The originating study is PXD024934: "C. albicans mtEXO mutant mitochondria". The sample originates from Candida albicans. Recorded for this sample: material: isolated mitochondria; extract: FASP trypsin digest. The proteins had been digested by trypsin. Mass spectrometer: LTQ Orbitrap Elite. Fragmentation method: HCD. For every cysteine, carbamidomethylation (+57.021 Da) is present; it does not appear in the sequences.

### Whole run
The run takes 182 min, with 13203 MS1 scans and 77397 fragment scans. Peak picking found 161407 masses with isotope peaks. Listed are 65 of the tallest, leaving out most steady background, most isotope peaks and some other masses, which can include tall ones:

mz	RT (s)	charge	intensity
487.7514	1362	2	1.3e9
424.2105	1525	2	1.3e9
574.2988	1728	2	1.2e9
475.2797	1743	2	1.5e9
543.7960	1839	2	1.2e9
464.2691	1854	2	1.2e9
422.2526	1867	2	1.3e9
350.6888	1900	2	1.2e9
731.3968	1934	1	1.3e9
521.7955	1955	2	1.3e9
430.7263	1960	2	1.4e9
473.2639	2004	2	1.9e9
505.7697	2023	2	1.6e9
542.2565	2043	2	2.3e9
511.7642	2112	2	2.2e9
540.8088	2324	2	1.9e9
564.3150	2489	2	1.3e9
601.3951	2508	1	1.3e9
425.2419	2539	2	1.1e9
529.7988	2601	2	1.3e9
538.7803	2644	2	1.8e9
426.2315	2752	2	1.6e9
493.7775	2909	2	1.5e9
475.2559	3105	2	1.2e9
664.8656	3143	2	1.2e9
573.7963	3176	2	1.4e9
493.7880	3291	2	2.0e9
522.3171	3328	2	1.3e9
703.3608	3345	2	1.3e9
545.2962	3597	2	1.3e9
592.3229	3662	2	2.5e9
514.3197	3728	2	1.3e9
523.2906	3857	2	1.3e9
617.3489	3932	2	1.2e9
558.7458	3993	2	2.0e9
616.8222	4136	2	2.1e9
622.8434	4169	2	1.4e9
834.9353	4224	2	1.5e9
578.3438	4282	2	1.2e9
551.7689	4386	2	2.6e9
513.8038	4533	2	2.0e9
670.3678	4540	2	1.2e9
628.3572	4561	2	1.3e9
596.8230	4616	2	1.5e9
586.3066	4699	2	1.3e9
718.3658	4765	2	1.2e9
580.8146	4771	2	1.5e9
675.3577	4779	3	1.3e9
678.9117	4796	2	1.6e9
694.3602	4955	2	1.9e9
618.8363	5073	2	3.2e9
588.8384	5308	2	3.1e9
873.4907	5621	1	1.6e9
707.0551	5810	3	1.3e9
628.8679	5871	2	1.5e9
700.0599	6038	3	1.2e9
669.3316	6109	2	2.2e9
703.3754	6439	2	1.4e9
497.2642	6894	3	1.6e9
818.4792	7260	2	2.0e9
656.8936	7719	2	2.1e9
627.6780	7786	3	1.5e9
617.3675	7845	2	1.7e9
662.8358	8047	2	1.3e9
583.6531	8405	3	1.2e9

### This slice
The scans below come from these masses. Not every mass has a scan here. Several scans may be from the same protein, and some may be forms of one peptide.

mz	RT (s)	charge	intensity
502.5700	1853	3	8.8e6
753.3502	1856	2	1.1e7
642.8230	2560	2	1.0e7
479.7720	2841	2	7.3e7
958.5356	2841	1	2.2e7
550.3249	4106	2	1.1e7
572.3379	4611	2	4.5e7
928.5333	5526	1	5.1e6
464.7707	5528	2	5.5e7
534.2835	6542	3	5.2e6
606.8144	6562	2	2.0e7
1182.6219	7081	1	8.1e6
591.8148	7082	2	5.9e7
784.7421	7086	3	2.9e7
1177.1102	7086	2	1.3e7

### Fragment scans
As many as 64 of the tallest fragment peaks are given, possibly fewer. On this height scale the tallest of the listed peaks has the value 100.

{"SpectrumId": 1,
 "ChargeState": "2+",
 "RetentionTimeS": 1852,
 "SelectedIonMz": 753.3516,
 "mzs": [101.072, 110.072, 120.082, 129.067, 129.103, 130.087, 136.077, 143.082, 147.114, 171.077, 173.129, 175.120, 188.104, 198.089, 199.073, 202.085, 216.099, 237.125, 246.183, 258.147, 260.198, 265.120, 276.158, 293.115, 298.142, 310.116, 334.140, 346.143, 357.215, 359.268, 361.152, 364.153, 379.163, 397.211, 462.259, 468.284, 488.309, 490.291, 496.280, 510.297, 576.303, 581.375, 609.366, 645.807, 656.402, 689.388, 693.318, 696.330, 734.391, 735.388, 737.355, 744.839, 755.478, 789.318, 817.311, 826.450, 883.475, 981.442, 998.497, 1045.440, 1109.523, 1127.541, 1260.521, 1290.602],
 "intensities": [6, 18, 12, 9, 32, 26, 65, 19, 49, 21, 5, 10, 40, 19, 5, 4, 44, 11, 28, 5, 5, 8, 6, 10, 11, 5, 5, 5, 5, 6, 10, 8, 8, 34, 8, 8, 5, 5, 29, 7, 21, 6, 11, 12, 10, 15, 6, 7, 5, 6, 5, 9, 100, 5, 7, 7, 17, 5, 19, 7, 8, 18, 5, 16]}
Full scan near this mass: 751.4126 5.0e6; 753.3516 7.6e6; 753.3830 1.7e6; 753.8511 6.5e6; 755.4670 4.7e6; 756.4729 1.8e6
Interpreted peaks: y1 +K 147.114; y2 +V 246.183; y4 +SE 462.259; y5 +N 576.303; y6 +I 689.388; y7 +H 826.450; y8 +G 883.475; y9 +D 998.497; y10 +E 1127.541; y11 +Y 1290.602; y11^2+ 645.807; y12^2+ +T 696.330; b2 +NT 216.099; b3 +Y 379.163; b7 817.311; b11 1260.521; y1-H2O 129.103; y1-NH3 130.087; y3-H2O 357.215; y10-H2O 1109.523; b2-H2O 198.089; b2-NH3 199.073; b3-H2O 361.152; a2 188.104; a7 789.318; parent-NH3^2+ 744.839; int. NS 202.085; int. TY-CO 237.125; int. TY 265.120; int. YE 293.115; int. DGH 310.116; imm(H) 110.072; imm(Y) 136.077
Top hit: NTYEDGHINSEVK, probability 0.99
Protein: Heat shock protein 78, mitochondrial (HSP78, Q96UX5)

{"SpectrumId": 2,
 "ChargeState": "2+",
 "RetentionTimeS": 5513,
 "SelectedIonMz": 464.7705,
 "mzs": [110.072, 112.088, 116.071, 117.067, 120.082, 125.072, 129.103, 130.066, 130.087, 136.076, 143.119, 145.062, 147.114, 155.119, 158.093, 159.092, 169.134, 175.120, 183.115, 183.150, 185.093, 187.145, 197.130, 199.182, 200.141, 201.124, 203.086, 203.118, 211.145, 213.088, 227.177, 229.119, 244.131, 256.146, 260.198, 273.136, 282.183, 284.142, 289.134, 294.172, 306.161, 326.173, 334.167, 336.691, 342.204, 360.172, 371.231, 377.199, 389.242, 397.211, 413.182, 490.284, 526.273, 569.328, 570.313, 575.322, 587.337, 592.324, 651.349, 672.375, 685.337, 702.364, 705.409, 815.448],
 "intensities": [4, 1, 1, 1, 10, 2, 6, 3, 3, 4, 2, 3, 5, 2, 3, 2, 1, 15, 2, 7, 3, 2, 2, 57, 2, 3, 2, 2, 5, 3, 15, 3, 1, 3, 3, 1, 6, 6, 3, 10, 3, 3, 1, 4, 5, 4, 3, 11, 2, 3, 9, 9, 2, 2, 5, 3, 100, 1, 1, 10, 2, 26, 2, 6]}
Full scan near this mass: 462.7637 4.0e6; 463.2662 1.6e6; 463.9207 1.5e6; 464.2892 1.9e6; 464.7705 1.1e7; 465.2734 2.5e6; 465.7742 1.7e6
Interpreted peaks: y1 +R 175.120; y2 +M 306.161; y3 +A 377.199; y4 +L 490.284; y5 +P 587.337; y5^2+ 294.172; y6 +D 702.364; y7 +L 815.448; b2 +LL 227.177; b3 +D 342.204; y1-NH3 158.093; y2-NH3 289.134; y3-NH3 360.172; y5-NH3 570.313; y6-NH3 685.337; a2 199.182; int. PL-CO 183.150; int. DP-CO 185.093; int. LD-CO 201.124; int. AM 203.086; int. PL 211.145; int. DP 213.088; int. LD 229.119; int. PLA 282.183; int. LDP 326.173; int. DPLA 397.211; imm(R-NH3) 112.088
Top hit: LLDPLAMR, probability 0.99
Protein: Heat shock protein 78, mitochondrial (HSP78, Q96UX5)

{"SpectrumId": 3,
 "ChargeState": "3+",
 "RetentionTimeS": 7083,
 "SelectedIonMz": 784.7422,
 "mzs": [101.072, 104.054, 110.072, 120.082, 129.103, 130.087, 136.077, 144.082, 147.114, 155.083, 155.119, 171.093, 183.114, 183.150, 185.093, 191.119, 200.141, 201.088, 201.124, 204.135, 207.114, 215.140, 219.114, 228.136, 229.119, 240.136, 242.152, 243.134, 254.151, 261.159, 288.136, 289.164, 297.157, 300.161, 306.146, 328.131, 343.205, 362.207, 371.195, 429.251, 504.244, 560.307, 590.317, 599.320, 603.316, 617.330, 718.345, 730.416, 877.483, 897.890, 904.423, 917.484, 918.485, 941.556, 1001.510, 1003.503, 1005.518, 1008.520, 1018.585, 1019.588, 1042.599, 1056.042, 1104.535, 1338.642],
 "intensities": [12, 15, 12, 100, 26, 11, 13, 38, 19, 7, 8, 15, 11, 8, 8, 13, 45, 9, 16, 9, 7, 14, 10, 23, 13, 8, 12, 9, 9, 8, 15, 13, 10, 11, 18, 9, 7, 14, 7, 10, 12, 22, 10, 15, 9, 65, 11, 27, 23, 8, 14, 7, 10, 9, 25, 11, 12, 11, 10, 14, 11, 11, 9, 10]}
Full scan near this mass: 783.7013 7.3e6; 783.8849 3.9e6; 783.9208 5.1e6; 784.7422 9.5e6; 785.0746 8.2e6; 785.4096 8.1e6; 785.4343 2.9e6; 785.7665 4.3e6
Interpreted peaks: y1 +K 147.114; y2 +G 204.135; y4 +GT 362.207; y6 +PT 560.307; y7 +G 617.330; y8 +L 730.416; y9 +F 877.483; y10 +M 1008.520; y19^2+ 1005.518; y20^2+ +T 1056.042; b3 +AGL 242.152; b4 +T 343.205; b12^2+ 599.320; y1-H2O 129.103; y1-NH3 130.087; y7-H2O^2+ 300.161; b12-H2O^2+ 590.317; a2 101.072; int. GP 155.083; int. LT 215.140; int. ASF-H2O 288.136; int. ASF 306.146; imm(M) 104.054; imm(F) 120.082
Top hit: AGLTSENRPIASFMFLGPTGTGK, probability 0.99
Protein: Heat shock protein 78, mitochondrial (HSP78, Q96UX5)

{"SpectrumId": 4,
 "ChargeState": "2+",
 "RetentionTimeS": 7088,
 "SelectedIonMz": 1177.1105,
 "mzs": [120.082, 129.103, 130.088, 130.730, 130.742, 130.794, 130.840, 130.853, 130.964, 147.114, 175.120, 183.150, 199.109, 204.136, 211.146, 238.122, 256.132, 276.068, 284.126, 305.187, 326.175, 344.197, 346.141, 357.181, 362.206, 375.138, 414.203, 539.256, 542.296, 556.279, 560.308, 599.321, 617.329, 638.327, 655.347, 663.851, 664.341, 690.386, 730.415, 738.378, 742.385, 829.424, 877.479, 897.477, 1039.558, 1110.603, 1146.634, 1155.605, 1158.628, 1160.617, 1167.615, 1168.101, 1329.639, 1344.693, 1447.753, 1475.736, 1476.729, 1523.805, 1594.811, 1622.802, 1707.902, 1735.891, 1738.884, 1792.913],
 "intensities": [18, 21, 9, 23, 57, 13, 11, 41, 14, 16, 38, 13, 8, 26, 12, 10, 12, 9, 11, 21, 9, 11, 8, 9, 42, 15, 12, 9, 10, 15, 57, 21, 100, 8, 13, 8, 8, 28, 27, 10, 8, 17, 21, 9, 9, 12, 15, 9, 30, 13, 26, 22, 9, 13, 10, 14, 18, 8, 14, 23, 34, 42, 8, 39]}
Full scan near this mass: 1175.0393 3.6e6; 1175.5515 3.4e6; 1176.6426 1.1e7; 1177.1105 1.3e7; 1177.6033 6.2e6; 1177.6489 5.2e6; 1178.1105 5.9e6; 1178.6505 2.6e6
Interpreted peaks: y1 +K 147.114; y2 +G 204.136; y3 +T 305.187; y4 +G 362.206; y6 +PT 560.308; y7 +G 617.329; y8 +L 730.415; y9 +F 877.479; y11 +FM 1155.605; y15 1523.805; y17^2+ +NR 897.477; b8 829.424; b10 +PI 1039.558; b11 +A 1110.603; b12^2+ +S 599.321; b13 +F 1344.693; b14 +M 1475.736; b14^2+ 738.378; b15 +F 1622.802; b16 +L 1735.891; b17 +G 1792.913; y1-H2O 129.103; y1-NH3 130.088; y4-H2O 344.197; y6-H2O 542.296; b13-H2O^2+ 663.851; b13-NH3^2+ 664.341; a14 1447.753; a15 1594.811; a16 1707.902; parent-H2O^2+ 1167.615; parent-NH3^2+ 1168.101; int. PI-CO 183.150; int. PT 199.109; int. PI 211.146; int. GPT-H2O 238.122; int. GPT 256.132; int. PTGT 357.181; int. PTGTG 414.203; imm(F) 120.082; b14 isotope 1476.729
Top hit: AGLTSENRPIASFMFLGPTGTGK selected as M+1, probability 0.99
Protein: Heat shock protein 78, mitochondrial (HSP78, Q96UX5)

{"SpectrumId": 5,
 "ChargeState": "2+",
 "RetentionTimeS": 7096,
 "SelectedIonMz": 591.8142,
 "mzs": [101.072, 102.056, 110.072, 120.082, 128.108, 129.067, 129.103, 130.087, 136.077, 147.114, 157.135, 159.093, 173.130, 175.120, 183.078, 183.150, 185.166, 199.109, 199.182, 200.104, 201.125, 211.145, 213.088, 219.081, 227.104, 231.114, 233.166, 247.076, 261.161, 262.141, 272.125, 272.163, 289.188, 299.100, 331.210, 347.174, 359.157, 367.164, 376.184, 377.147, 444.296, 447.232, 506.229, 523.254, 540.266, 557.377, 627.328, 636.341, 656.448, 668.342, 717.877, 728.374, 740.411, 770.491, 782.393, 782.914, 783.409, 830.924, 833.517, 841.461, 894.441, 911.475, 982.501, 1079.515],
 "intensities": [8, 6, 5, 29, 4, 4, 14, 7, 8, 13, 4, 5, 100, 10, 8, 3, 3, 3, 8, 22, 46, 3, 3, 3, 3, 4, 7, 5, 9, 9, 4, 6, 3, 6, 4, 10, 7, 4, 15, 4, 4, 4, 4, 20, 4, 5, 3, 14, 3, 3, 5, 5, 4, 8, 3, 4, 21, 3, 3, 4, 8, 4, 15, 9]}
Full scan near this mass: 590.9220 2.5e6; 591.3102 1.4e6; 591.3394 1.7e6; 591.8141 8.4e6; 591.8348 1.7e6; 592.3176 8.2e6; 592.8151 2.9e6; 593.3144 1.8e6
Interpreted peaks: y1 +K 147.114; y2 +D 262.141; y3 +N 376.184; y4 +F 523.254; y5 +L 636.341; y6 +F 783.409; y7 +Q 911.475; y8 +A 982.501; b2 +SL 201.125; b3 +A 272.163; y1-H2O 129.103; y1-NH3 130.087; y3-NH3 359.157; y4-NH3 506.229; y7-NH3 894.441; y7-H2O^2+ 447.232; a2 173.130; int. AQ 200.104; int. FL-CO 233.166; int. FL 261.161; int. AQF 347.174; int. FND 377.147; imm(Q) 101.072; imm(F) 120.082
Top hit: SLAQFLFNDK, probability 0.99
Protein: Heat shock protein 78, mitochondrial (HSP78, Q96UX5)

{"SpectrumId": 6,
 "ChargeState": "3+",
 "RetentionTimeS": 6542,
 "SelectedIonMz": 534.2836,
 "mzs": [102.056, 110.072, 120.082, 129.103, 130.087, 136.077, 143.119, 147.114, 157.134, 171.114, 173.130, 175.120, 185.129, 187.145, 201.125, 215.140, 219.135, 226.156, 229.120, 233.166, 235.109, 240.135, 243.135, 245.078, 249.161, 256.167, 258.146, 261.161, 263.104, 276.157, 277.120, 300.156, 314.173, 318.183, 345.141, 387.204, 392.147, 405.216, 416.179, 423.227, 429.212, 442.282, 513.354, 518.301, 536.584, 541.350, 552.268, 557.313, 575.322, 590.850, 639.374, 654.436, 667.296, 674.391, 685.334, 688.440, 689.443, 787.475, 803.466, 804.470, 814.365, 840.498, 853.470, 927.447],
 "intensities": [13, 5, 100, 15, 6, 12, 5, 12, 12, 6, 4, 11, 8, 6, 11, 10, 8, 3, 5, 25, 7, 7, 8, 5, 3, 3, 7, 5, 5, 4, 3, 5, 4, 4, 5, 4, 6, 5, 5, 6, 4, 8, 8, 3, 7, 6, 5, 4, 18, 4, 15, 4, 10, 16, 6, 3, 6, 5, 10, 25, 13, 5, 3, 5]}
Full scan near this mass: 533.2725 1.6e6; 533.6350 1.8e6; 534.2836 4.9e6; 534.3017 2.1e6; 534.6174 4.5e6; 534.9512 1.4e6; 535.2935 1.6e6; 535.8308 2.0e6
Interpreted peaks: y1 +K 147.114; y2 +E 276.157; y3 +F 423.227; y4 +E 552.268; y5 +D 667.296; y6 +F 814.365; y7 +L 927.447; b2 +KP 226.156; b5 +YSV 575.322; b6 +V 674.391; b7 +L 787.475; y1-H2O 129.103; y1-NH3 130.087; y2-H2O 258.146; y3-H2O 405.216; b5-H2O 557.313; int. LF-CO 233.166; int. FD-CO 235.109; int. DE 245.078; int. LF 261.161; int. FD 263.104; int. EF 277.120; int. FDE 392.147; imm(E) 102.056; imm(F) 120.082; imm(Y) 136.077
Top hit: KPYSVVLFDEFEK, probability 0.99
Protein: Heat shock protein 78, mitochondrial (HSP78, Q96UX5)

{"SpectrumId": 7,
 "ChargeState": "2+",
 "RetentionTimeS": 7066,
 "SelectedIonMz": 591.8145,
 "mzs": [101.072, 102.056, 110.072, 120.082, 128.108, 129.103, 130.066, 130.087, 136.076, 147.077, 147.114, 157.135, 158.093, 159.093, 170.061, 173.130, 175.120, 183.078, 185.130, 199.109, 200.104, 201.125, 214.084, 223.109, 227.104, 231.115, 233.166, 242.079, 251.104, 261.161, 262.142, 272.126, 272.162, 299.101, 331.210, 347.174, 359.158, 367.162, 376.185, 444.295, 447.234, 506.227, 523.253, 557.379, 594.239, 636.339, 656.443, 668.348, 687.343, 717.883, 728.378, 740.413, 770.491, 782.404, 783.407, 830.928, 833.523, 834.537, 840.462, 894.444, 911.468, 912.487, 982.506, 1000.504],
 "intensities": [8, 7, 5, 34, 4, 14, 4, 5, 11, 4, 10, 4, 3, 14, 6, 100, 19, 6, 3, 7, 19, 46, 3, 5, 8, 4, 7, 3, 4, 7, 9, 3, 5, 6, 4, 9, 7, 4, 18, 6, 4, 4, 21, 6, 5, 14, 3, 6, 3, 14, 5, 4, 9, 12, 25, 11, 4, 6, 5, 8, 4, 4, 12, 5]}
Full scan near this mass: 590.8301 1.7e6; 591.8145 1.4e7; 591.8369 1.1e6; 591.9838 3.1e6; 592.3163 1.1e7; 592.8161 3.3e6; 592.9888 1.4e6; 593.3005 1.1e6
The same precursor as scan 5. Recurring here: that scan's y1, y2, y3, y4, y5, y6, y7 and y8.
Interpreted peaks: y1 +K 147.114; y2 +D 262.142; y3 +N 376.185; y4 +F 523.253; y5 +L 636.339; y6 +F 783.407; y7 +Q 911.468; y8 +A 982.506; b2 +SL 201.125; b3 +A 272.162; y1-H2O 129.103; y1-NH3 130.087; y3-NH3 359.158; y4-NH3 506.227; y7-NH3 894.444; y7-H2O^2+ 447.234; a2 173.130; int. LA-CO 157.135; int. LA 185.130; int. AQ 200.104; int. FL-CO 233.166; int. FL 261.161; int. AQF 347.174; imm(Q) 101.072; imm(F) 120.082
Top hit: SLAQFLFNDK, probability 0.99
Protein: Heat shock protein 78, mitochondrial (HSP78, Q96UX5)

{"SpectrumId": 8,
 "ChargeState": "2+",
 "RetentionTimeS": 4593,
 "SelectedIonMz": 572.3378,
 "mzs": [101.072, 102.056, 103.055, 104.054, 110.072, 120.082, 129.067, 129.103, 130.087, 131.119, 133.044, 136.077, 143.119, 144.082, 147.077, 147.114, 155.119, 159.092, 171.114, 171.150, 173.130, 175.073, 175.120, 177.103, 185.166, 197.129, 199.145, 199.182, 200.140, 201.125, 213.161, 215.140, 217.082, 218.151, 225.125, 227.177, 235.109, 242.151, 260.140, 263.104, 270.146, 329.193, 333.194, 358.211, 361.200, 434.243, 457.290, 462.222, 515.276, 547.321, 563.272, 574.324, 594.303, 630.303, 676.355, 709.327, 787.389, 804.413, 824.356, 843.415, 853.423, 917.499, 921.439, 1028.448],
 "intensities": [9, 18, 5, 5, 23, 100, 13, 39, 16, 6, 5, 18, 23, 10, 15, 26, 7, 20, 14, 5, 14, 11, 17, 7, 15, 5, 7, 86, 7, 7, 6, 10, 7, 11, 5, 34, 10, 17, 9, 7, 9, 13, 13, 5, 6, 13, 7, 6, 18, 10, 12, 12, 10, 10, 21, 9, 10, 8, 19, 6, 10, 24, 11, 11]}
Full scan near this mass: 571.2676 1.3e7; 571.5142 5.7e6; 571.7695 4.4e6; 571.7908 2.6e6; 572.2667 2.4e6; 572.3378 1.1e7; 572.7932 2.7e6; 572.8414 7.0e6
Interpreted peaks: y1 +K 147.114; y2 +A 218.151; y4 +DE 462.222; y5 +T 563.272; y6 +L 676.355; y7 +Q 804.413; y8 +L 917.499; b2 +II 227.177; y1-H2O 129.103; y1-NH3 130.087; y2-H2O 200.140; y2-NH3 201.125; y7-NH3 787.389; a2 199.182; imm(Q) 101.072; imm(E) 102.056
Top hit: IILQLTDEAK, probability 0.99
Protein: Heat shock protein 78, mitochondrial (HSP78, Q96UX5)

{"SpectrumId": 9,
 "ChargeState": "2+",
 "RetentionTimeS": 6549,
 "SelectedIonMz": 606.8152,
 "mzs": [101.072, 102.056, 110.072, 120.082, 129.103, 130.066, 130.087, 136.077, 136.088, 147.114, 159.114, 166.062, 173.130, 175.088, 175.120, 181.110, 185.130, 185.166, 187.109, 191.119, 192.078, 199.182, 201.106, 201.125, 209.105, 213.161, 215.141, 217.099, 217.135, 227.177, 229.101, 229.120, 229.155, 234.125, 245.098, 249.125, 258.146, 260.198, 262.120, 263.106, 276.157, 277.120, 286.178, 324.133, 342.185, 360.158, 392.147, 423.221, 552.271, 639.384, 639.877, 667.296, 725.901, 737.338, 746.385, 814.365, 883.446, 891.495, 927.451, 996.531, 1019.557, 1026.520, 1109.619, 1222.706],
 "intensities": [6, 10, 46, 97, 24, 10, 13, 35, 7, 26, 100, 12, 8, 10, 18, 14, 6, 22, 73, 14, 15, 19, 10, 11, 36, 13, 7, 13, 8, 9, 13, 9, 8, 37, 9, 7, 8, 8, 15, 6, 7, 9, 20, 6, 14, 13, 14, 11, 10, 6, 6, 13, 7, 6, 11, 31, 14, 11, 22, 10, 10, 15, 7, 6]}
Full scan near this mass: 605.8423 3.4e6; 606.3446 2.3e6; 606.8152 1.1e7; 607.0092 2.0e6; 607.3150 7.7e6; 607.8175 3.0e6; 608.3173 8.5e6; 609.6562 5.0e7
Relative to scan 6, this peptide measures about 388.21 Da lighter. Recurring here: that scan's y1, y2, y3, y4, y5, y6 and y7. Moved by the same mass: scan 6's b5 to 187.109 (b2 here), b6 to 286.178 (b3 here).
Interpreted peaks: y1 +K 147.114; y2 +E 276.157; y3 +F 423.221; y4 +E 552.271; y5 +D 667.296; y6 +F 814.365; y7 +L 927.451; y8 +V 1026.520; b2 +SV 187.109; b3 +V 286.178; y1-H2O 129.103; y1-NH3 130.087; y2-H2O 258.146; a2 159.114; int. VL-CO 185.166; int. VL 213.161; int. EF-CO 249.125; int. FD 263.106; int. EF 277.120; int. FDE 392.147; imm(E) 102.056; imm(F) 120.082
Top hit: SVVLFDEFEK, probability 0.99
Protein: Heat shock protein 78, mitochondrial (HSP78, Q96UX5)

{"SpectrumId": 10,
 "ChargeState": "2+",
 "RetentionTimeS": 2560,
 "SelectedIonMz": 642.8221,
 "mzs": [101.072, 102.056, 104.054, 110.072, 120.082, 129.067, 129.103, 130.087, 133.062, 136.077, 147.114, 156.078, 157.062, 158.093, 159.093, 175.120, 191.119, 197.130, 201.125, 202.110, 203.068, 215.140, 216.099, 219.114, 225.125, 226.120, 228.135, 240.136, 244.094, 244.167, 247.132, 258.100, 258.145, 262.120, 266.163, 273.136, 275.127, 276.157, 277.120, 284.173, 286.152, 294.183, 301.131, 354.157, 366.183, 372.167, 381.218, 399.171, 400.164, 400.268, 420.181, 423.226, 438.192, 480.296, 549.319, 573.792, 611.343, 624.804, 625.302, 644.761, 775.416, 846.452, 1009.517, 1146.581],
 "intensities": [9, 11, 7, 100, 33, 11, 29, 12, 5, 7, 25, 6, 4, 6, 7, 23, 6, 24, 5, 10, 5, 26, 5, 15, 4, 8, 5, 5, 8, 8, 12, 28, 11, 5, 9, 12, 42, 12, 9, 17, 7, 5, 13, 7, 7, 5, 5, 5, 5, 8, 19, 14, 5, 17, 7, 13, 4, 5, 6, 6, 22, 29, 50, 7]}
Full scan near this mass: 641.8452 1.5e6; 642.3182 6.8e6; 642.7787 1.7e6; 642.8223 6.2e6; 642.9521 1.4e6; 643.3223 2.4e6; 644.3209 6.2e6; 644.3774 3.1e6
Interpreted peaks: y1 +R 175.120; y4 +FLN 549.319; y6 +PE 775.416; y7 +A 846.452; y8 +Y 1009.517; y9 +H 1146.581; y9^2+ 573.792; b2 +HH 275.127; b3 +Y 438.192; y1-NH3 158.093; b3-H2O 420.181; a2 247.132; int. LN 228.135; int. HY-CO 273.136; int. EF 277.120; int. HY 301.131; int. HYA 372.167; imm(E) 102.056; imm(H) 110.072; imm(F) 120.082; imm(Y) 136.077
Top hit: HHYAPEFLNR selected as M+1, probability 0.99
Protein: Heat shock protein 78, mitochondrial (HSP78, Q96UX5)

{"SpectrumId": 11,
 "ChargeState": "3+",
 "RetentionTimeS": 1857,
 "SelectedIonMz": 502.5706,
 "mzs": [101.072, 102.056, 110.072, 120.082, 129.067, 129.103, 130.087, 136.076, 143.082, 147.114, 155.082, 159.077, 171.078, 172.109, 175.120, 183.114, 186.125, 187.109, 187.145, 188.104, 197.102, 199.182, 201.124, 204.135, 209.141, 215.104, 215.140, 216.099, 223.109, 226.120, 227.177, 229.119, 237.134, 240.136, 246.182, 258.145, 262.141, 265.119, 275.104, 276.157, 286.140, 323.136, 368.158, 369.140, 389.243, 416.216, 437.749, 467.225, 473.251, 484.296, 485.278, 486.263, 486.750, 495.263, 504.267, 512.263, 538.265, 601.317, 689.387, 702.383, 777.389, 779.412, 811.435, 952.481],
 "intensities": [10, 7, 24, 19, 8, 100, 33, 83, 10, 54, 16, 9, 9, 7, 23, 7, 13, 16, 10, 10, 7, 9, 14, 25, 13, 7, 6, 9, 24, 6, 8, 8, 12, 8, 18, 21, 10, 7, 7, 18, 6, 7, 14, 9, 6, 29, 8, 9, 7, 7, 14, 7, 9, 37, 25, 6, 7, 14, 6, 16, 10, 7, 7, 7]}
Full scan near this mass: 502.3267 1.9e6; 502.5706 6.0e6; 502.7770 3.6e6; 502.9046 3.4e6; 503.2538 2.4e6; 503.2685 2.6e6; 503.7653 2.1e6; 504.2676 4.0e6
The same neutral mass as scan 1, in a different charge state and at about the same time. Shared peaks include that scan's b2, y1, y2 and y6.
Interpreted peaks: y1 +K 147.114; y2 +V 246.182; y6 689.387; b2 +NT 216.099; y1-H2O 129.103; y1-NH3 130.087; a2 188.104; imm(E) 102.056; imm(H) 110.072; imm(Y) 136.076
Top hit: NTYEDGHINSEVK, probability 0.90
Protein: Heat shock protein 78, mitochondrial (HSP78, Q96UX5)

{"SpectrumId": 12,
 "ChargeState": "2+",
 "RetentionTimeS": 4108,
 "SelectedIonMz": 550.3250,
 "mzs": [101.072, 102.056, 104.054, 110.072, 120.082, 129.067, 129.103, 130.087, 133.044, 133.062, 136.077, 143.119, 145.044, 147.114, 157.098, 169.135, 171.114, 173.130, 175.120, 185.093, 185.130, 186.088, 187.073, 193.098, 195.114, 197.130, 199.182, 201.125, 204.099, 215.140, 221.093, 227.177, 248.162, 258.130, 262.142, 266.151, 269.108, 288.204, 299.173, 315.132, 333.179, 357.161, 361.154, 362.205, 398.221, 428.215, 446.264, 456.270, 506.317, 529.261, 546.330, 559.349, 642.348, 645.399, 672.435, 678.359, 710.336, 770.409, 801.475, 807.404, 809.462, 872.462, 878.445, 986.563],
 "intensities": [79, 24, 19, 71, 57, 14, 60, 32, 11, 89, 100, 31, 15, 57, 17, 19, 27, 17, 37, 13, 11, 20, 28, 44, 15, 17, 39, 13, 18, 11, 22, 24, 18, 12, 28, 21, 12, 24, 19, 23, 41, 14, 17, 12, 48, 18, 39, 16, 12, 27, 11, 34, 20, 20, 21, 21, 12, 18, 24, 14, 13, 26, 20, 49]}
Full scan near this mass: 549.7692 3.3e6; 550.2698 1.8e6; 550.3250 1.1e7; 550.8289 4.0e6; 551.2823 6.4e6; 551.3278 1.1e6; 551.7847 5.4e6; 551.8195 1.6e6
Interpreted peaks: y1 +K 147.114; y2 +D 262.142; y3 +A 333.179; y4 +L 446.264; y5 +L 559.349; y6 +I 672.435; y7 +E 801.475; y9 +GQ 986.563; b2 +IG 171.114; b3 +Q 299.173; b4 +E 428.215; y1-H2O 129.103; y1-NH3 130.087; y8-H2O^2+ 456.270; a2 143.119; int. GQE 315.132; imm(Q) 101.072; imm(E) 102.056
Top hit: IGQEILLADK, probability 0.99
Protein: Heat shock protein 78, mitochondrial (HSP78, Q96UX5)

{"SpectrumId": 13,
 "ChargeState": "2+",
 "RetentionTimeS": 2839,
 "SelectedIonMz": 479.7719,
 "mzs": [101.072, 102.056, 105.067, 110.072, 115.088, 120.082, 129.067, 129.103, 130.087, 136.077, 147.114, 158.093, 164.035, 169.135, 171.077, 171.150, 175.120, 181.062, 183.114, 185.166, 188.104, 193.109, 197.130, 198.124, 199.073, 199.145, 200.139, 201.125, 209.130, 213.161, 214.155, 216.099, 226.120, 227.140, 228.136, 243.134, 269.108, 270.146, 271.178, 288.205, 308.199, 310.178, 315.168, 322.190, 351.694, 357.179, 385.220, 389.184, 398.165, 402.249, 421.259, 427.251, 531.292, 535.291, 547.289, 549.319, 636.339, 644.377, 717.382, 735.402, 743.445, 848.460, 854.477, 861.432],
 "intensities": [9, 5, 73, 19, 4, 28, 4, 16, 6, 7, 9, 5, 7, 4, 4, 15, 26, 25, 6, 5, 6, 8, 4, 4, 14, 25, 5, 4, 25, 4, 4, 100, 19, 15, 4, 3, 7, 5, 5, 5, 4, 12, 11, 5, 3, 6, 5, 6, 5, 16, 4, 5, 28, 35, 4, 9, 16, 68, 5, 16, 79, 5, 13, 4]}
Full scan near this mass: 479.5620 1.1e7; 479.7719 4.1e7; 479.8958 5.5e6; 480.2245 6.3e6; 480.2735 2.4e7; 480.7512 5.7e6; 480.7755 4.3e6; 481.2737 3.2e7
Interpreted peaks: y1 +R 175.120; y2 +L 288.205; y3 +N 402.249; y4 +E 531.292; y5 +L 644.377; y6 +V 743.445; b2 +SQ 216.099; b3 +V 315.168; y1-NH3 158.093; y2-NH3 271.178; y3-NH3 385.220; y7-NH3 854.477; y7-H2O^2+ 427.251; b2-NH3 199.073; a2 188.104; int. VL-CO 185.166; int. QV-CO 200.139; int. VL 213.161; int. QV 228.136; int. LE 243.134; int. LEN 357.179; imm(Q) 101.072; imm(E) 102.056
Top hit: SQVLENLR, probability 0.99
Protein: Heat shock protein 78, mitochondrial (HSP78, Q96UX5)

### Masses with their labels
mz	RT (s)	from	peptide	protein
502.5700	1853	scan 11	NTYEDGHINSEVK	HSP78
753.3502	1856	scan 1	NTYEDGHINSEVK	HSP78
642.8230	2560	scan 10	HHYAPEFLNR selected as M+1	HSP78
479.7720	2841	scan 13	SQVLENLR	HSP78
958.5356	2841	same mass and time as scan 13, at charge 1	SQVLENLR	HSP78
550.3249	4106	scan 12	IGQEILLADK	HSP78
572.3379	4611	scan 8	IILQLTDEAK	HSP78
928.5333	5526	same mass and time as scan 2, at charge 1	LLDPLAMR	HSP78
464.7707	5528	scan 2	LLDPLAMR	HSP78
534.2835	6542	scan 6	KPYSVVLFDEFEK	HSP78
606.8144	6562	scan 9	SVVLFDEFEK	HSP78
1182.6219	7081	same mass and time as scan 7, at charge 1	SLAQFLFNDK	HSP78
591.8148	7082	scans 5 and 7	SLAQFLFNDK	HSP78
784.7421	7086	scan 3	AGLTSENRPIASFMFLGPTGTGK	HSP78
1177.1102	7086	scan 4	AGLTSENRPIASFMFLGPTGTGK selected as M+1	HSP78

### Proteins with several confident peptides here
- Scans 1, 2, 3, 4, 5, 6, 7, 8, 9, 10, 11, 12 and 13: 10 peptides of Heat shock protein 78, mitochondrial (HSP78, Q96UX5). These scans cover residues 518-540, 546-555, 598-610, 649-689, 724-733 and 758-765 of its 812 residues.